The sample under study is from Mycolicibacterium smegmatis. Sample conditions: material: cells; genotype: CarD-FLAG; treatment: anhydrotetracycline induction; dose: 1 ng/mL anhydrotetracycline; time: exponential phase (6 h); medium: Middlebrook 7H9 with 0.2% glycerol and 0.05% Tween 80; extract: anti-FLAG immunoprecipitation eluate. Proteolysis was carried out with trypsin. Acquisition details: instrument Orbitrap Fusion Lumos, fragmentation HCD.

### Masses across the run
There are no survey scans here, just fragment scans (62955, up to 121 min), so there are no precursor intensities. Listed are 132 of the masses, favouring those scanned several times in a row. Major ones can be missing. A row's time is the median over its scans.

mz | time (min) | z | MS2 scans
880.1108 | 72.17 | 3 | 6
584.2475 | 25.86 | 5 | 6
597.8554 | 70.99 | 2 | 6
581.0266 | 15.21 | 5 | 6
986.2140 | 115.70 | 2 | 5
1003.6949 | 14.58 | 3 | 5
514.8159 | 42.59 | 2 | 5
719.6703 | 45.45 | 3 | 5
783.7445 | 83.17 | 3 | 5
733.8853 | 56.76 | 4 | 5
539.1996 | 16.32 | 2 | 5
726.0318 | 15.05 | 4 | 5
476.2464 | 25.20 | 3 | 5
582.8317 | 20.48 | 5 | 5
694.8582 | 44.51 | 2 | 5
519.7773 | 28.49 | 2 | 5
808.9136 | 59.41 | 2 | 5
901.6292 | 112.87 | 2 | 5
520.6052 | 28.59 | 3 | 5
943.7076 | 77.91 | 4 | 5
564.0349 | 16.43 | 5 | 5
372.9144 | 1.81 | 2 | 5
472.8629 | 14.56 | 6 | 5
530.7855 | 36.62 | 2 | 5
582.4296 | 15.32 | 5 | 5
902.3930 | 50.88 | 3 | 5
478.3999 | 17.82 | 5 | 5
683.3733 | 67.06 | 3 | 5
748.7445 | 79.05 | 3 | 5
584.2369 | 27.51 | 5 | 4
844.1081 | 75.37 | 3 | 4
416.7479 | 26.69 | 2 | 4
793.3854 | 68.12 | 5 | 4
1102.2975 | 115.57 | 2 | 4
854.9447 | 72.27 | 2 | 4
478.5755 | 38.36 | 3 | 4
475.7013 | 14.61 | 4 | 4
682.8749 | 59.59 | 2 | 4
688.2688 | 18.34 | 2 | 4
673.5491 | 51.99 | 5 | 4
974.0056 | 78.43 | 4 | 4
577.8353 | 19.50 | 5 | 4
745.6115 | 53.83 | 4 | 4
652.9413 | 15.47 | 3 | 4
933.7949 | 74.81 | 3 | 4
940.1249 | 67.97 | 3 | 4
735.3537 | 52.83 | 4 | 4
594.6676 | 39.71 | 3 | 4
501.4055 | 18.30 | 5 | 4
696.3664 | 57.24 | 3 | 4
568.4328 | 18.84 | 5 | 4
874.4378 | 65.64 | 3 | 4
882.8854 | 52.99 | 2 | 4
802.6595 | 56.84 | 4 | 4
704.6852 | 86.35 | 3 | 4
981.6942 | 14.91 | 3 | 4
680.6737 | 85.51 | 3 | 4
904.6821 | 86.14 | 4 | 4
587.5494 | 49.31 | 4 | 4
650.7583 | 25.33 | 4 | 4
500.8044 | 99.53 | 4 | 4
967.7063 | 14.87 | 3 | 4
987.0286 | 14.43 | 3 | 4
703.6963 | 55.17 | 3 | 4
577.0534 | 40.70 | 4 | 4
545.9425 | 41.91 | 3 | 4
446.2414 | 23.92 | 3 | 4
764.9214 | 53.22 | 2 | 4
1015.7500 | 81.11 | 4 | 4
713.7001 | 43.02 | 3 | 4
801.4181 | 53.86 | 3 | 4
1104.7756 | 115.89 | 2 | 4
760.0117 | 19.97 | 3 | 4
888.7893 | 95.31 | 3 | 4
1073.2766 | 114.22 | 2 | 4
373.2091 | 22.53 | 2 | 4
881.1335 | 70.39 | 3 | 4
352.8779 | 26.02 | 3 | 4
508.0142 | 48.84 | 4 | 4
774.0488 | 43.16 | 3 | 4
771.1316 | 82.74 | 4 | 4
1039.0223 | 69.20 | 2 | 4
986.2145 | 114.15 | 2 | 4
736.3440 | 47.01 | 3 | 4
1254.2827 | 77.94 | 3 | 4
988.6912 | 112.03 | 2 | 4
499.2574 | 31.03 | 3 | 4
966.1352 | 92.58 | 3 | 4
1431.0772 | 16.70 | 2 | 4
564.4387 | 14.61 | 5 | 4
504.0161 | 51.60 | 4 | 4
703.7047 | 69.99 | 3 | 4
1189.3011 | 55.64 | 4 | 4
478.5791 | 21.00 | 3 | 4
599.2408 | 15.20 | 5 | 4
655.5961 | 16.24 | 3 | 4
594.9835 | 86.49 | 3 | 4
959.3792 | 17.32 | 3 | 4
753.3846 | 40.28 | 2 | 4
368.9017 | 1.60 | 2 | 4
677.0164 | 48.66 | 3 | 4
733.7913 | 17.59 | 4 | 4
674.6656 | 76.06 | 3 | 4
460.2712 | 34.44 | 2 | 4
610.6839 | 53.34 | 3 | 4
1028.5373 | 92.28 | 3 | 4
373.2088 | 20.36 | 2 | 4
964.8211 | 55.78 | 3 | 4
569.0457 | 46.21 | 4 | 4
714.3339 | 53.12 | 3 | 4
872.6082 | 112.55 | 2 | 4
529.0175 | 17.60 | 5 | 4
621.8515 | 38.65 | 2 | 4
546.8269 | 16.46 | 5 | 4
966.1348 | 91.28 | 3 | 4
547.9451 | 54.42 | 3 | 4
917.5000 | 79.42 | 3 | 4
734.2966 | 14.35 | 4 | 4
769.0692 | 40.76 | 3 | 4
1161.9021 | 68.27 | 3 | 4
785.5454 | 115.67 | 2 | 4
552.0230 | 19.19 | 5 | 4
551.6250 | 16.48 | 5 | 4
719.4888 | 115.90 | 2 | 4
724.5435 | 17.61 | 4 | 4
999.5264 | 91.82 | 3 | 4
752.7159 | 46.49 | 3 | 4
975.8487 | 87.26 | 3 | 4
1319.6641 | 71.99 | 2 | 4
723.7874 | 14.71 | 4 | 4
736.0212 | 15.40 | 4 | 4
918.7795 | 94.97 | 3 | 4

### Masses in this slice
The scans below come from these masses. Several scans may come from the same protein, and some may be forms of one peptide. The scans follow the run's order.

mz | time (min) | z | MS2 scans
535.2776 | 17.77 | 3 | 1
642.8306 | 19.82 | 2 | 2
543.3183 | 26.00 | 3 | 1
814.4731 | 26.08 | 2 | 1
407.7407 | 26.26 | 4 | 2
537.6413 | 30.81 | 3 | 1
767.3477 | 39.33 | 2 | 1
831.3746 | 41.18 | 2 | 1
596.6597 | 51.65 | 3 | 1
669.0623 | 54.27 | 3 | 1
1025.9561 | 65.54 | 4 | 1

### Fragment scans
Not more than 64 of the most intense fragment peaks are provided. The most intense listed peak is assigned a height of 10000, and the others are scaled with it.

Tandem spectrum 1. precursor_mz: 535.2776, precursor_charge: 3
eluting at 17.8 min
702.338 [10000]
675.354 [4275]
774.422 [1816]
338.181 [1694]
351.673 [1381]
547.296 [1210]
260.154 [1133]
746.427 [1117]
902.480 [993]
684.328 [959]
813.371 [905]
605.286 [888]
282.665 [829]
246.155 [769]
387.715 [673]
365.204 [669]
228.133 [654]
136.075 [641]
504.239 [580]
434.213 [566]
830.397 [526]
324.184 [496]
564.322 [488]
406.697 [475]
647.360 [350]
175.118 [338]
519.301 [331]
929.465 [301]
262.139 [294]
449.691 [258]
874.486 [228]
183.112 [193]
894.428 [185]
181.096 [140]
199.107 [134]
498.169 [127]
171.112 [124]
Ranking:
1. YRNIQVQPTEEAR (0.99)
Protein: DNA-directed RNA polymerase subunit beta' (rpoC, A0QS66)
Matched peaks:
702.338 [10000] "y6+"
675.354 [4275] "b5+"
774.422 [1816] "b6+"
338.181 [1694] "b5++"
351.673 [1381] "y6++"
547.296 [1210] "b4+"
260.154 [1133] "?"
746.427 [1117] "a6+"
902.480 [993] "b7+"
684.328 [959] "y6-H2O+"
813.371 [905] "y7-NH3+"
605.286 [888] "y5+"
282.665 [829] "?"
246.155 [769] "y2+"
387.715 [673] "b6++"
365.204 [669] "?"
228.133 [654] "NI internal"
136.075 [641] "imm(Y)"
504.239 [580] "y4+"
434.213 [566] "b3+"
830.397 [526] "y7+"
324.184 [496] "?"
564.322 [488] "?"
406.697 [475] "y7-H2O++"
647.360 [350] "a5+"
175.118 [338] "y1+"
519.301 [331] "a4+"
929.465 [301] "y8+"
262.139 [294] "?"
449.691 [258] "?"
874.486 [228] "a7+"
183.112 [193] "?"
894.428 [185] "?"
181.096 [140] "PT-H2O internal"
199.107 [134] "PT internal"
498.169 [127] "?"
171.112 [124] "PT-CO internal"

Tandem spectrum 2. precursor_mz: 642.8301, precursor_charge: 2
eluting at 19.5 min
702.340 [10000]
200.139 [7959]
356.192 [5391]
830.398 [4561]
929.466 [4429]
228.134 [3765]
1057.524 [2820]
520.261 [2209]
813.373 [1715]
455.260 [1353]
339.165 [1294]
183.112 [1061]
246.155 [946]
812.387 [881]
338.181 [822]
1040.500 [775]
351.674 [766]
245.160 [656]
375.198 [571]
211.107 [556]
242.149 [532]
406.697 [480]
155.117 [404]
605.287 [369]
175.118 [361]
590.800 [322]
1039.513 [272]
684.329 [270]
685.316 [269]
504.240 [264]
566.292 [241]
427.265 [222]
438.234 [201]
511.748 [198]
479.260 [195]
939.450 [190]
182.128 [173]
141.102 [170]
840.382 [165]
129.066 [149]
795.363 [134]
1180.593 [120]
Against scan 1, the neutral mass is about 319.17 Da lighter. Recurring here: that scan's y1+, y2+, y4+, y5+, y6+, y6++, y7+ and y8+. Moved by the same mass: scan 1's b4+ to 228.134 (b2+ here), b5+ to 356.192 (b3+ here), b6+ to 455.260 (b4+ here).
Ranking:
1. NIQVQPTEEAR (0.99)
Protein: DNA-directed RNA polymerase subunit beta' (rpoC, A0QS66)
Matched peaks:
702.340 [10000] "y6+"
200.139 [7959] "a2+"
356.192 [5391] "b3+"
830.398 [4561] "y7+"
929.466 [4429] "y8+"
228.134 [3765] "b2+"
1057.524 [2820] "y9+"
520.261 [2209] "y9-H2O++"
813.373 [1715] "y7-NH3+"
455.260 [1353] "b4+"
339.165 [1294] "b3-NH3+"
183.112 [1061] "?"
246.155 [946] "y2+"
812.387 [881] "y7-H2O+"
338.181 [822] "b3-H2O+"
1040.500 [775] "y9-NH3+"
351.674 [766] "y6++"
245.160 [656] "?"
375.198 [571] "y3+"
211.107 [556] "b2-NH3+"
242.149 [532] "IQ internal"
406.697 [480] "y7-H2O++"
155.117 [404] "?"
605.287 [369] "y5+"
175.118 [361] "y1+"
590.800 [322] "?"
1039.513 [272] "?"
684.329 [270] "y6-H2O+"
685.316 [269] "y6-NH3+"
504.240 [264] "y4+"
566.292 [241] "b5-NH3+"
427.265 [222] "a4+"
438.234 [201] "b4-NH3+"
511.748 [198] "?"
479.260 [195] "?"
939.450 [190] "?"
182.128 [173] "?"
141.102 [170] "?"
840.382 [165] "?"
129.066 [149] "?"
795.363 [134] "?"
1180.593 [120] "?"

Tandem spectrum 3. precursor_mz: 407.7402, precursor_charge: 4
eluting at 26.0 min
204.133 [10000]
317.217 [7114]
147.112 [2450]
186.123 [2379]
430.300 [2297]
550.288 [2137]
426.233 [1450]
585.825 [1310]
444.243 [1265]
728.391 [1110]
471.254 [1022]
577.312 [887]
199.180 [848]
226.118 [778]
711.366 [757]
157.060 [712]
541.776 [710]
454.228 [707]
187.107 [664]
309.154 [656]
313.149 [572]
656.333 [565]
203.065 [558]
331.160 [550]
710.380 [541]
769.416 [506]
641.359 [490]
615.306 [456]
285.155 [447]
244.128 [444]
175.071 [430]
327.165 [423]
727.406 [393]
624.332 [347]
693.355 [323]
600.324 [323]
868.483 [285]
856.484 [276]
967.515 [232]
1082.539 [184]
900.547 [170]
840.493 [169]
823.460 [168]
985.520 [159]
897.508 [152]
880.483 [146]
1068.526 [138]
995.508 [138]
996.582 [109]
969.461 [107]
Ranking:
1. SDKLNGLKENVIIGK (0.99)
Protein: DNA-directed RNA polymerase subunit beta' (rpoC, A0QS66)
Matched peaks:
204.133 [10000] "y2+"
317.217 [7114] "y3+"
147.112 [2450] "y1+"
186.123 [2379] "y2-H2O+"
430.300 [2297] "y4+"
550.288 [2137] "b10++"
426.233 [1450] "b4-H2O+"
585.825 [1310] "?"
444.243 [1265] "b4+"
728.391 [1110] "b7+"
471.254 [1022] "DKLN internal"
577.312 [887] "?"
199.180 [848] "?"
226.118 [778] "?"
711.366 [757] "b7-NH3+"
157.060 [712] "?"
541.776 [710] "b10-NH3++"
454.228 [707] "?"
187.107 [664] "y2-NH3+"
309.154 [656] "?"
313.149 [572] "b3-H2O+"
656.333 [565] "?"
203.065 [558] "b2+"
331.160 [550] "b3+"
710.380 [541] "b7-H2O+"
769.416 [506] "?"
641.359 [490] "?"
615.306 [456] "b6+"
285.155 [447] "LNG internal"
244.128 [444] "DK internal"
175.071 [430] "a2+"
327.165 [423] "?"
727.406 [393] "?"
624.332 [347] "?"
693.355 [323] "?"
600.324 [323] "?"
868.483 [285] "?"
856.484 [276] "b8+"
967.515 [232] "b9-H2O+"
1082.539 [184] "b10-NH3+"
900.547 [170] "y8+"
840.493 [169] "?"
823.460 [168] "?"
985.520 [159] "b9+"
897.508 [152] "?"
880.483 [146] "?"
1068.526 [138] "?"
995.508 [138] "?"
996.582 [109] "?"
969.461 [107] "?"

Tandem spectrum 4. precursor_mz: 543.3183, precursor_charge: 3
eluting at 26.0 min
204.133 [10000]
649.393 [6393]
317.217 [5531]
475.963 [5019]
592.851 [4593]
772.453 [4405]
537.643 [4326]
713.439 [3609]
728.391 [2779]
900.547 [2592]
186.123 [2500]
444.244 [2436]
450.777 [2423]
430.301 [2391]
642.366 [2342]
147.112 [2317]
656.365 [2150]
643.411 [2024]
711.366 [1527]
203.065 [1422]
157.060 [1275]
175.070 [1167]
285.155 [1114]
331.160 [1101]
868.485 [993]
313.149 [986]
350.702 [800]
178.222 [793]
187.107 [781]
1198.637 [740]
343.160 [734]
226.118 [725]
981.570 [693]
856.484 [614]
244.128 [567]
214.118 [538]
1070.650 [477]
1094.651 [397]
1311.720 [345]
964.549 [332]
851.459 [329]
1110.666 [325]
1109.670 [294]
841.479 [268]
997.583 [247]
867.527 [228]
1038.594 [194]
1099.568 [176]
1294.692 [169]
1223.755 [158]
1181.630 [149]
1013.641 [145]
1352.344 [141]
Same neutral mass as scan 3, in a different charge state and at about the same time. Shared peaks include that scan's b4+, b7+, b8+, y1+, y2+, y3+, y4+ and y8+.
Ranking:
1. SDKLNGLKENVIIGK (0.99)
Protein: DNA-directed RNA polymerase subunit beta' (rpoC, A0QS66)
Matched peaks:
204.133 [10000] "y2+"
649.393 [6393] "y12++"
317.217 [5531] "y3+"
475.963 [5019] "y13+++"
592.851 [4593] "y11++"
772.453 [4405] "y7+"
537.643 [4326] "prec-NH3+++"
713.439 [3609] "y13++"
728.391 [2779] "b7+"
900.547 [2592] "y8+"
186.123 [2500] "y2-H2O+"
444.244 [2436] "b4+"
450.777 [2423] "y8++"
430.301 [2391] "y4+"
642.366 [2342] "?"
147.112 [2317] "y1+"
656.365 [2150] "b12++"
643.411 [2024] "y6+"
711.366 [1527] "b7-NH3+"
203.065 [1422] "b2+"
157.060 [1275] "?"
175.070 [1167] "a2+"
285.155 [1114] "LNG internal"
331.160 [1101] "b3+"
868.485 [993] "?"
313.149 [986] "b3-H2O+"
350.702 [800] "?"
178.222 [793] "?"
187.107 [781] "y2-NH3+"
1198.637 [740] "b11+"
343.160 [734] "ENV internal"
226.118 [725] "?"
981.570 [693] "?"
856.484 [614] "b8+"
244.128 [567] "DK internal"
214.118 [538] "NV internal"
1070.650 [477] "y10+"
1094.651 [397] "?"
1311.720 [345] "b12+"
964.549 [332] "?"
851.459 [329] "?"
1110.666 [325] "?"
1109.670 [294] "?"
841.479 [268] "?"
997.583 [247] "?"
867.527 [228] "?"
1038.594 [194] "?"
1099.568 [176] "b10+"
1294.692 [169] "b12-NH3+"
1223.755 [158] "?"
1181.630 [149] "?"
1013.641 [145] "?"
1352.344 [141] "?"

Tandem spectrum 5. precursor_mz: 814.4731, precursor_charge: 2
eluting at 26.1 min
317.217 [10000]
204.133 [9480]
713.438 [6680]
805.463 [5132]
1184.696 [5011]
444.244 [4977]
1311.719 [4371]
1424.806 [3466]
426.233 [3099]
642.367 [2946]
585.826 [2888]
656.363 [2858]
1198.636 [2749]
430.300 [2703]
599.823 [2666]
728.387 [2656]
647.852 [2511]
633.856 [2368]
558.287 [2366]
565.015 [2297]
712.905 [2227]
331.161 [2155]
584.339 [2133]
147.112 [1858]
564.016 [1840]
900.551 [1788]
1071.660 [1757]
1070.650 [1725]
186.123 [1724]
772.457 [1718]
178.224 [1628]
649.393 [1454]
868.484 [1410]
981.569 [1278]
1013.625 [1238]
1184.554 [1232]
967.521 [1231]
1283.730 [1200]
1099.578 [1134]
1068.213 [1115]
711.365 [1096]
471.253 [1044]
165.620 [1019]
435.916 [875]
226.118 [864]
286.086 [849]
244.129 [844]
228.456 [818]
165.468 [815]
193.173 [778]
Same neutral mass as scan 3, in a different charge state and at about the same time. Shared peaks include scan 3's b3+, b4+, b7+, y1+, y2+, y3+, y4+ and y8+.
Ranking:
1. SDKLNGLKENVIIGK (0.99)
Protein: DNA-directed RNA polymerase subunit beta' (rpoC, A0QS66)
Matched peaks:
317.217 [10000] "y3+"
204.133 [9480] "y2+"
713.438 [6680] "y13++"
805.463 [5132] "prec-H2O++"
1184.696 [5011] "y11+"
444.244 [4977] "b4+"
1311.719 [4371] "b12+"
1424.806 [3466] "b13+"
426.233 [3099] "b4-H2O+"
642.367 [2946] "?"
585.826 [2888] "?"
656.363 [2858] "b12++"
1198.636 [2749] "b11+"
430.300 [2703] "y4+"
599.823 [2666] "b11++"
728.387 [2656] "b7+"
647.852 [2511] "b12-NH3++"
633.856 [2368] "?"
558.287 [2366] "b5+"
565.015 [2297] "?"
712.905 [2227] "b13++"
331.161 [2155] "b3+"
584.339 [2133] "y11-NH3++"
147.112 [1858] "y1+"
564.016 [1840] "?"
900.551 [1788] "y8+"
1071.660 [1757] "y10+ isotope"
1070.650 [1725] "y10+"
186.123 [1724] "y2-H2O+"
772.457 [1718] "y7+"
178.224 [1628] "?"
649.393 [1454] "y12++"
868.484 [1410] "?"
981.569 [1278] "?"
1013.625 [1238] "y9+"
1184.554 [1232] "?"
967.521 [1231] "b9-H2O+"
1283.730 [1200] "a12+"
1099.578 [1134] "b10+"
1068.213 [1115] "?"
711.365 [1096] "b7-NH3+"
471.253 [1044] "DKLN internal"
165.620 [1019] "?"
435.916 [875] "?"
226.118 [864] "?"
286.086 [849] "?"
244.129 [844] "DK internal"
228.456 [818] "?"
165.468 [815] "?"
193.173 [778] "?"

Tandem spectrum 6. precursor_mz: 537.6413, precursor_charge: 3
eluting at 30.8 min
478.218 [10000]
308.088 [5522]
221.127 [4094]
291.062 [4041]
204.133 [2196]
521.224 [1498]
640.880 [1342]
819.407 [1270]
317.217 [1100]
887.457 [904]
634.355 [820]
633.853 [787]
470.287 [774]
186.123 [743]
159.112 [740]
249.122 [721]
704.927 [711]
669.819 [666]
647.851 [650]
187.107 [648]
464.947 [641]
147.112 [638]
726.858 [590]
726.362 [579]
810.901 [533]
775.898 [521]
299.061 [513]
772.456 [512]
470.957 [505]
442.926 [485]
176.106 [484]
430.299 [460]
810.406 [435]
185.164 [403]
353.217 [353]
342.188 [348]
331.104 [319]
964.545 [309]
Against scan 5, the neutral mass is about 17.03 Da lighter. The peaks in common include that scan's y1+, y2+, y3+, y4+ and y7+. Moved by the same mass, divided by the ion's charge: scan 5's b12++ to 647.851, y12++ to 640.880, y13++ to 704.927.
Ranking:
1. SDKLN[Ammonia-loss]GLKENVIIGK (0.65)
Protein: DNA-directed RNA polymerase subunit beta' (rpoC, A0QS66), if the peptide is right
Matched peaks:
478.218 [10000] "?"
308.088 [5522] "?"
221.127 [4094] "?"
291.062 [4041] "?"
204.133 [2196] "y2+"
521.224 [1498] "?"
640.880 [1342] "y12++"
819.407 [1270] "?"
317.217 [1100] "y3+"
887.457 [904] "?"
634.355 [820] "?"
633.853 [787] "?"
470.287 [774] "y13+++"
186.123 [743] "y2-H2O+"
159.112 [740] "y3++"
249.122 [721] "?"
704.927 [711] "y13++"
669.819 [666] "?"
647.851 [650] "b12++"
187.107 [648] "y2-NH3+"
464.947 [641] "?"
147.112 [638] "y1+"
726.858 [590] "?"
726.362 [579] "?"
810.901 [533] "?"
775.898 [521] "?"
299.061 [513] "?"
772.456 [512] "y7+"
470.957 [505] "?"
442.926 [485] "?"
176.106 [484] "?"
430.299 [460] "y4+"
810.406 [435] "?"
185.164 [403] "?"
353.217 [353] "?"
342.188 [348] "?"
331.104 [319] "?"
964.545 [309] "?"

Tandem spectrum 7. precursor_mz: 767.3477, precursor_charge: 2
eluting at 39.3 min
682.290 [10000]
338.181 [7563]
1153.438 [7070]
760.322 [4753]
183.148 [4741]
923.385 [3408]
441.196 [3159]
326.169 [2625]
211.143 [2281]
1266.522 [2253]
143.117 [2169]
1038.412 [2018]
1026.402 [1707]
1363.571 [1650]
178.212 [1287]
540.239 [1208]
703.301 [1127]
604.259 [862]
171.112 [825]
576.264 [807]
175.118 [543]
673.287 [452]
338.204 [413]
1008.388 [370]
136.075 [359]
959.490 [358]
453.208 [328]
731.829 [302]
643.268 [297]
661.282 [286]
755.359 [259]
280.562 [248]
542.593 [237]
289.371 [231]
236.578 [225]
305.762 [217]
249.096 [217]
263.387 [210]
Ranking:
1. AVPLDDYGYSDYR (0.99)
Protein: DNA-directed RNA polymerase subunit beta' (rpoC, A0QS66)
Matched peaks:
682.290 [10000] "y11++"
338.181 [7563] "y2+"
1153.438 [7070] "y9+"
760.322 [4753] "y6+"
183.148 [4741] "PL-CO internal"
923.385 [3408] "y7+"
441.196 [3159] "PLDD internal"
326.169 [2625] "PLD internal"
211.143 [2281] "PL internal"
1266.522 [2253] "y10+"
143.117 [2169] "a2+"
1038.412 [2018] "y8+"
1026.402 [1707] "?"
1363.571 [1650] "y11+"
178.212 [1287] "?"
540.239 [1208] "y4+"
703.301 [1127] "y5+"
604.259 [862] "PLDDY internal"
171.112 [825] "b2+"
576.264 [807] "?"
175.118 [543] "y1+"
673.287 [452] "y11-H2O++"
338.204 [413] "?"
1008.388 [370] "?"
136.075 [359] "imm(Y)"
959.490 [358] "?"
453.208 [328] "y3+"
731.829 [302] "y12++"
643.268 [297] "?"
661.282 [286] "PLDDYG internal"
755.359 [259] "?"
280.562 [248] "?"
542.593 [237] "?"
289.371 [231] "?"
236.578 [225] "?"
305.762 [217] "?"
249.096 [217] "?"
263.387 [210] "?"

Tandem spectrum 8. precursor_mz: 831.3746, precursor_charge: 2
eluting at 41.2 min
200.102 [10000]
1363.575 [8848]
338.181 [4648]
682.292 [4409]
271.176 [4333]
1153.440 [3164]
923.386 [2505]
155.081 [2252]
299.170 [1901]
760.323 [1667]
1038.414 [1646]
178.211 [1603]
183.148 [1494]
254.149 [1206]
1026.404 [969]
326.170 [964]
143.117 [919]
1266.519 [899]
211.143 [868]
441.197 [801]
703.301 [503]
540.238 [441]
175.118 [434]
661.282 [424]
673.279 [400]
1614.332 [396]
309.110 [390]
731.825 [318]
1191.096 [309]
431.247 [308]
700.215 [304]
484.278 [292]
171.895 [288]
Against scan 7, the neutral mass is about 128.05 Da heavier. Shared peaks include that scan's y6+, y7+, y8+, y9+, y10+, y11+, y11++ and y12++. Moved by the same mass: scan 7's b2+ to 299.170 (b4+ here).
Ranking:
1. GAAVPLDDYGYSDYR (0.99)
Protein: DNA-directed RNA polymerase subunit beta' (rpoC, A0QS66)
Matched peaks:
200.102 [10000] "b3+"
1363.575 [8848] "y11+"
338.181 [4648] "y2+"
682.292 [4409] "y11++"
271.176 [4333] "a4+"
1153.440 [3164] "y9+"
923.386 [2505] "y7+"
155.081 [2252] "?"
299.170 [1901] "b4+"
760.323 [1667] "y6+"
1038.414 [1646] "y8+"
178.211 [1603] "?"
183.148 [1494] "PL-CO internal"
254.149 [1206] "?"
1026.404 [969] "?"
326.170 [964] "PLD internal"
143.117 [919] "?"
1266.519 [899] "y10+"
211.143 [868] "PL internal"
441.197 [801] "PLDD internal"
703.301 [503] "y5+"
540.238 [441] "y4+"
175.118 [434] "y1+"
661.282 [424] "PLDDYG internal"
673.279 [400] "?"
1614.332 [396] "?"
309.110 [390] "?"
731.825 [318] "y12++"
1191.096 [309] "?"
431.247 [308] "?"
700.215 [304] "?"
484.278 [292] "?"
171.895 [288] "?"

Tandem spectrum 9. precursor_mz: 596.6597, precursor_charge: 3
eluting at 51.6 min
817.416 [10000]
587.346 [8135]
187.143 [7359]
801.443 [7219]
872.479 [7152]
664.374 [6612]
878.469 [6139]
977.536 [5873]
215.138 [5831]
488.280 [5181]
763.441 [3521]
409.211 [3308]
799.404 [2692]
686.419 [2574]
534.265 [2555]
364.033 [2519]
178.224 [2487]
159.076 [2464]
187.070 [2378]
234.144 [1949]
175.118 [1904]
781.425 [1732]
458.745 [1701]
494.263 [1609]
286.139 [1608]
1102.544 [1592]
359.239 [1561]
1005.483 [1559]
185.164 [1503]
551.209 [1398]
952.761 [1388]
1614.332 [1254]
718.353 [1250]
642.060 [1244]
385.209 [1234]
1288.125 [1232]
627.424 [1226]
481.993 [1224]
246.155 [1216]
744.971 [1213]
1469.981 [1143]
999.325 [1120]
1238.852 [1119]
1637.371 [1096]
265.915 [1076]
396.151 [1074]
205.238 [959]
Ranking:
1. APHVEPSVVADVVELAR (0.99)
Protein: ATPase associated with various cellular activities AAA_5 (MSMEI_6080, I7GFJ6)
Matched peaks:
817.416 [10000] "b8+"
587.346 [8135] "y5+"
187.143 [7359] "?"
801.443 [7219] "y7+"
872.479 [7152] "y8+"
664.374 [6612] "?"
878.469 [6139] "?"
977.536 [5873] "?"
215.138 [5831] "?"
488.280 [5181] "y4+"
763.441 [3521] "?"
409.211 [3308] "b8++"
799.404 [2692] "b8-H2O+"
686.419 [2574] "y6+"
534.265 [2555] "b5+"
364.033 [2519] "?"
178.224 [2487] "?"
159.076 [2464] "AD-CO internal"
187.070 [2378] "AD internal"
234.144 [1949] "?"
175.118 [1904] "y1+"
781.425 [1732] "?"
458.745 [1701] "b9++"
494.263 [1609] "b10++"
286.139 [1608] "VAD internal"
1102.544 [1592] "b11+"
359.239 [1561] "y3+"
1005.483 [1559] "?"
185.164 [1503] "?"
551.209 [1398] "?"
952.761 [1388] "?"
1614.332 [1254] "?"
718.353 [1250] "b7+"
642.060 [1244] "?"
385.209 [1234] "VVAD internal"
1288.125 [1232] "?"
627.424 [1226] "?"
481.993 [1224] "?"
246.155 [1216] "y2+"
744.971 [1213] "?"
1469.981 [1143] "?"
999.325 [1120] "?"
1238.852 [1119] "?"
1637.371 [1096] "?"
265.915 [1076] "?"
396.151 [1074] "?"
205.238 [959] "?"
Probably co-isolated: TLVDVGLGYVR [z=2] - b2+ 215.138, y6+ 664.374, y7+ 763.441, y8+ 878.469, y9+ 977.536

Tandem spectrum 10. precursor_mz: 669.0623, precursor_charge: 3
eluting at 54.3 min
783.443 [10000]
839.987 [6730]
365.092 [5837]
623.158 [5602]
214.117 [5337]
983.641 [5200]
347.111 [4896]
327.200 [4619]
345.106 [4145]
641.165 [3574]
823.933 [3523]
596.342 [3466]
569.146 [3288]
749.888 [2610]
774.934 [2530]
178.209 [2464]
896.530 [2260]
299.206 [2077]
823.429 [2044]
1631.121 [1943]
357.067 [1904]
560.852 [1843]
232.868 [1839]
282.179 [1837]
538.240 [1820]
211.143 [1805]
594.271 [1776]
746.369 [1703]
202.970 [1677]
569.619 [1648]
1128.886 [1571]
Ranking:
1. AAALLGTEASHPLLLSTLVK (0.90)
Protein: ATPase associated with various cellular activities AAA_5 (MSMEI_6080, I7GFJ6)
Matched peaks:
783.443 [10000] "y15++"
839.987 [6730] "y16++"
365.092 [5837] "?"
623.158 [5602] "?"
214.117 [5337] "b3+"
983.641 [5200] "y9+"
347.111 [4896] "?"
327.200 [4619] "b4+"
345.106 [4145] "?"
641.165 [3574] "?"
823.933 [3523] "?"
596.342 [3466] "?"
569.146 [3288] "?"
749.888 [2610] "?"
774.934 [2530] "y15-NH3++"
178.209 [2464] "?"
896.530 [2260] "y17++"
299.206 [2077] "a4+"
823.429 [2044] "?"
1631.121 [1943] "?"
357.067 [1904] "?"
560.852 [1843] "y10++"
232.868 [1839] "?"
282.179 [1837] "?"
538.240 [1820] "?"
211.143 [1805] "?"
594.271 [1776] "?"
746.369 [1703] "?"
202.970 [1677] "?"
569.619 [1648] "?"
1128.886 [1571] "?"

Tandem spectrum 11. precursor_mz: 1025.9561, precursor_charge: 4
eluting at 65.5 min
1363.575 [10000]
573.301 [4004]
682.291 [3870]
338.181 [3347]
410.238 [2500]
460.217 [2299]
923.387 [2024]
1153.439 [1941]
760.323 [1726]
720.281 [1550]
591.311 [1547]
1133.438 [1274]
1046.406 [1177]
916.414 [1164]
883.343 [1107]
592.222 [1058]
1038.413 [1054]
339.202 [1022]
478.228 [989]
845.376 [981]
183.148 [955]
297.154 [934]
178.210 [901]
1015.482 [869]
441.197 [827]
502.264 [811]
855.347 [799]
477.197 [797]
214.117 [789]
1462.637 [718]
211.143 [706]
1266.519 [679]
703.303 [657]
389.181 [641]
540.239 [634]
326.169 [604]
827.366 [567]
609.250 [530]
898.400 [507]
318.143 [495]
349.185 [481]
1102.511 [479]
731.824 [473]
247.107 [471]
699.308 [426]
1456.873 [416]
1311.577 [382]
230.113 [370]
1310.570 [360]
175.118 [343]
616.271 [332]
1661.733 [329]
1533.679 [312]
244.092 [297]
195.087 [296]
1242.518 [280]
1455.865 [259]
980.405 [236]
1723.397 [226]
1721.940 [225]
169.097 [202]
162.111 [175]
Compared with scan 8, the neutral mass is about 2439.06 Da heavier. Recurring here: that scan's y6+, y7+, y8+, y9+, y10+, y11+, y11++ and y12++.
Ranking:
1. AAAYTIPSYEDQYYSPDFGQATGAAVPLDDYGYSDYR (0.90)
Protein: DNA-directed RNA polymerase subunit beta' (rpoC, A0QS66)
Matched peaks:
1363.575 [10000] "y11+"
573.301 [4004] "b6-H2O+"
682.291 [3870] "y11++"
338.181 [3347] "y2+"
410.238 [2500] "?"
460.217 [2299] "b5-H2O+"
923.387 [2024] "y7+"
1153.439 [1941] "y9+"
760.323 [1726] "y6+"
720.281 [1550] "PSYEDQ internal"
591.311 [1547] "b6+"
1133.438 [1274] "?"
1046.406 [1177] "?"
916.414 [1164] "?"
883.343 [1107] "?"
592.222 [1058] "PSYED internal"
1038.413 [1054] "y8+"
339.202 [1022] "AAVP internal"
478.228 [989] "b5+"
845.376 [981] "?"
183.148 [955] "IP-CO internal"
297.154 [934] "?"
178.210 [901] "?"
1015.482 [869] "?"
441.197 [827] "PLDD internal"
502.264 [811] "?"
855.347 [799] "?"
477.197 [797] "PSYE internal"
214.117 [789] "b3+"
1462.637 [718] "y12+"
211.143 [706] "IP internal"
1266.519 [679] "y10+"
703.303 [657] "y5+"
389.181 [641] "?"
540.239 [634] "y4+"
326.169 [604] "PLD internal"
827.366 [567] "?"
609.250 [530] "?"
898.400 [507] "?"
318.143 [495] "?"
349.185 [481] "?"
1102.511 [479] "?"
731.824 [473] "y12++"
247.107 [471] "?"
699.308 [426] "?"
1456.873 [416] "?"
1311.577 [382] "?"
230.113 [370] "ATG internal"
1310.570 [360] "?"
175.118 [343] "y1+"
616.271 [332] "PDFGQA internal"
1661.733 [329] "y15+"
1533.679 [312] "y13+"
244.092 [297] "DQ internal"
195.087 [296] "?"
1242.518 [280] "?"
1455.865 [259] "?"
980.405 [236] "?"
1723.397 [226] "?"
1721.940 [225] "?"
169.097 [202] "?"
162.111 [175] "?"

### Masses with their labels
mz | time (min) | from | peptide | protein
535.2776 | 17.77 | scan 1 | YRNIQVQPTEEAR | rpoC
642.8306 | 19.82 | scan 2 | NIQVQPTEEAR | rpoC
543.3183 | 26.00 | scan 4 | SDKLNGLKENVIIGK | rpoC
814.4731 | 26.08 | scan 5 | SDKLNGLKENVIIGK | rpoC
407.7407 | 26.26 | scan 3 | SDKLNGLKENVIIGK | rpoC
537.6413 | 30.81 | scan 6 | SDKLN[Ammonia-loss]GLKENVIIGK (uncertain) | rpoC, if the peptide is right
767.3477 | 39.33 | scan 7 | AVPLDDYGYSDYR | rpoC
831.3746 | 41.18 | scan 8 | GAAVPLDDYGYSDYR | rpoC
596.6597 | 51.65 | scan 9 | APHVEPSVVADVVELAR | ATPase associated with various cellular activities AAA_5 (I7GFJ6)
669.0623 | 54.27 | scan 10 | AAALLGTEASHPLLLSTLVK | ATPase associated with various cellular activities AAA_5 (I7GFJ6)
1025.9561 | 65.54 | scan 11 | AAAYTIPSYEDQYYSPDFGQATGAAVPLDDYGYSDYR | rpoC

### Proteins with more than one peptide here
- Scans 1, 2, 3, 4, 5, 7, 8 and 11: 6 peptides of DNA-directed RNA polymerase subunit beta' (rpoC, A0QS66). These scans cover residues 1243-1257 and 1268-1317 of its 1317 residues. Scan 6 may belong here too.
- Scans 9 and 10: 2 peptides of ATPase associated with various cellular activities AAA_5 (MSMEI_6080, I7GFJ6). These scans cover residues 236-252 and 274-293 of its 352 residues.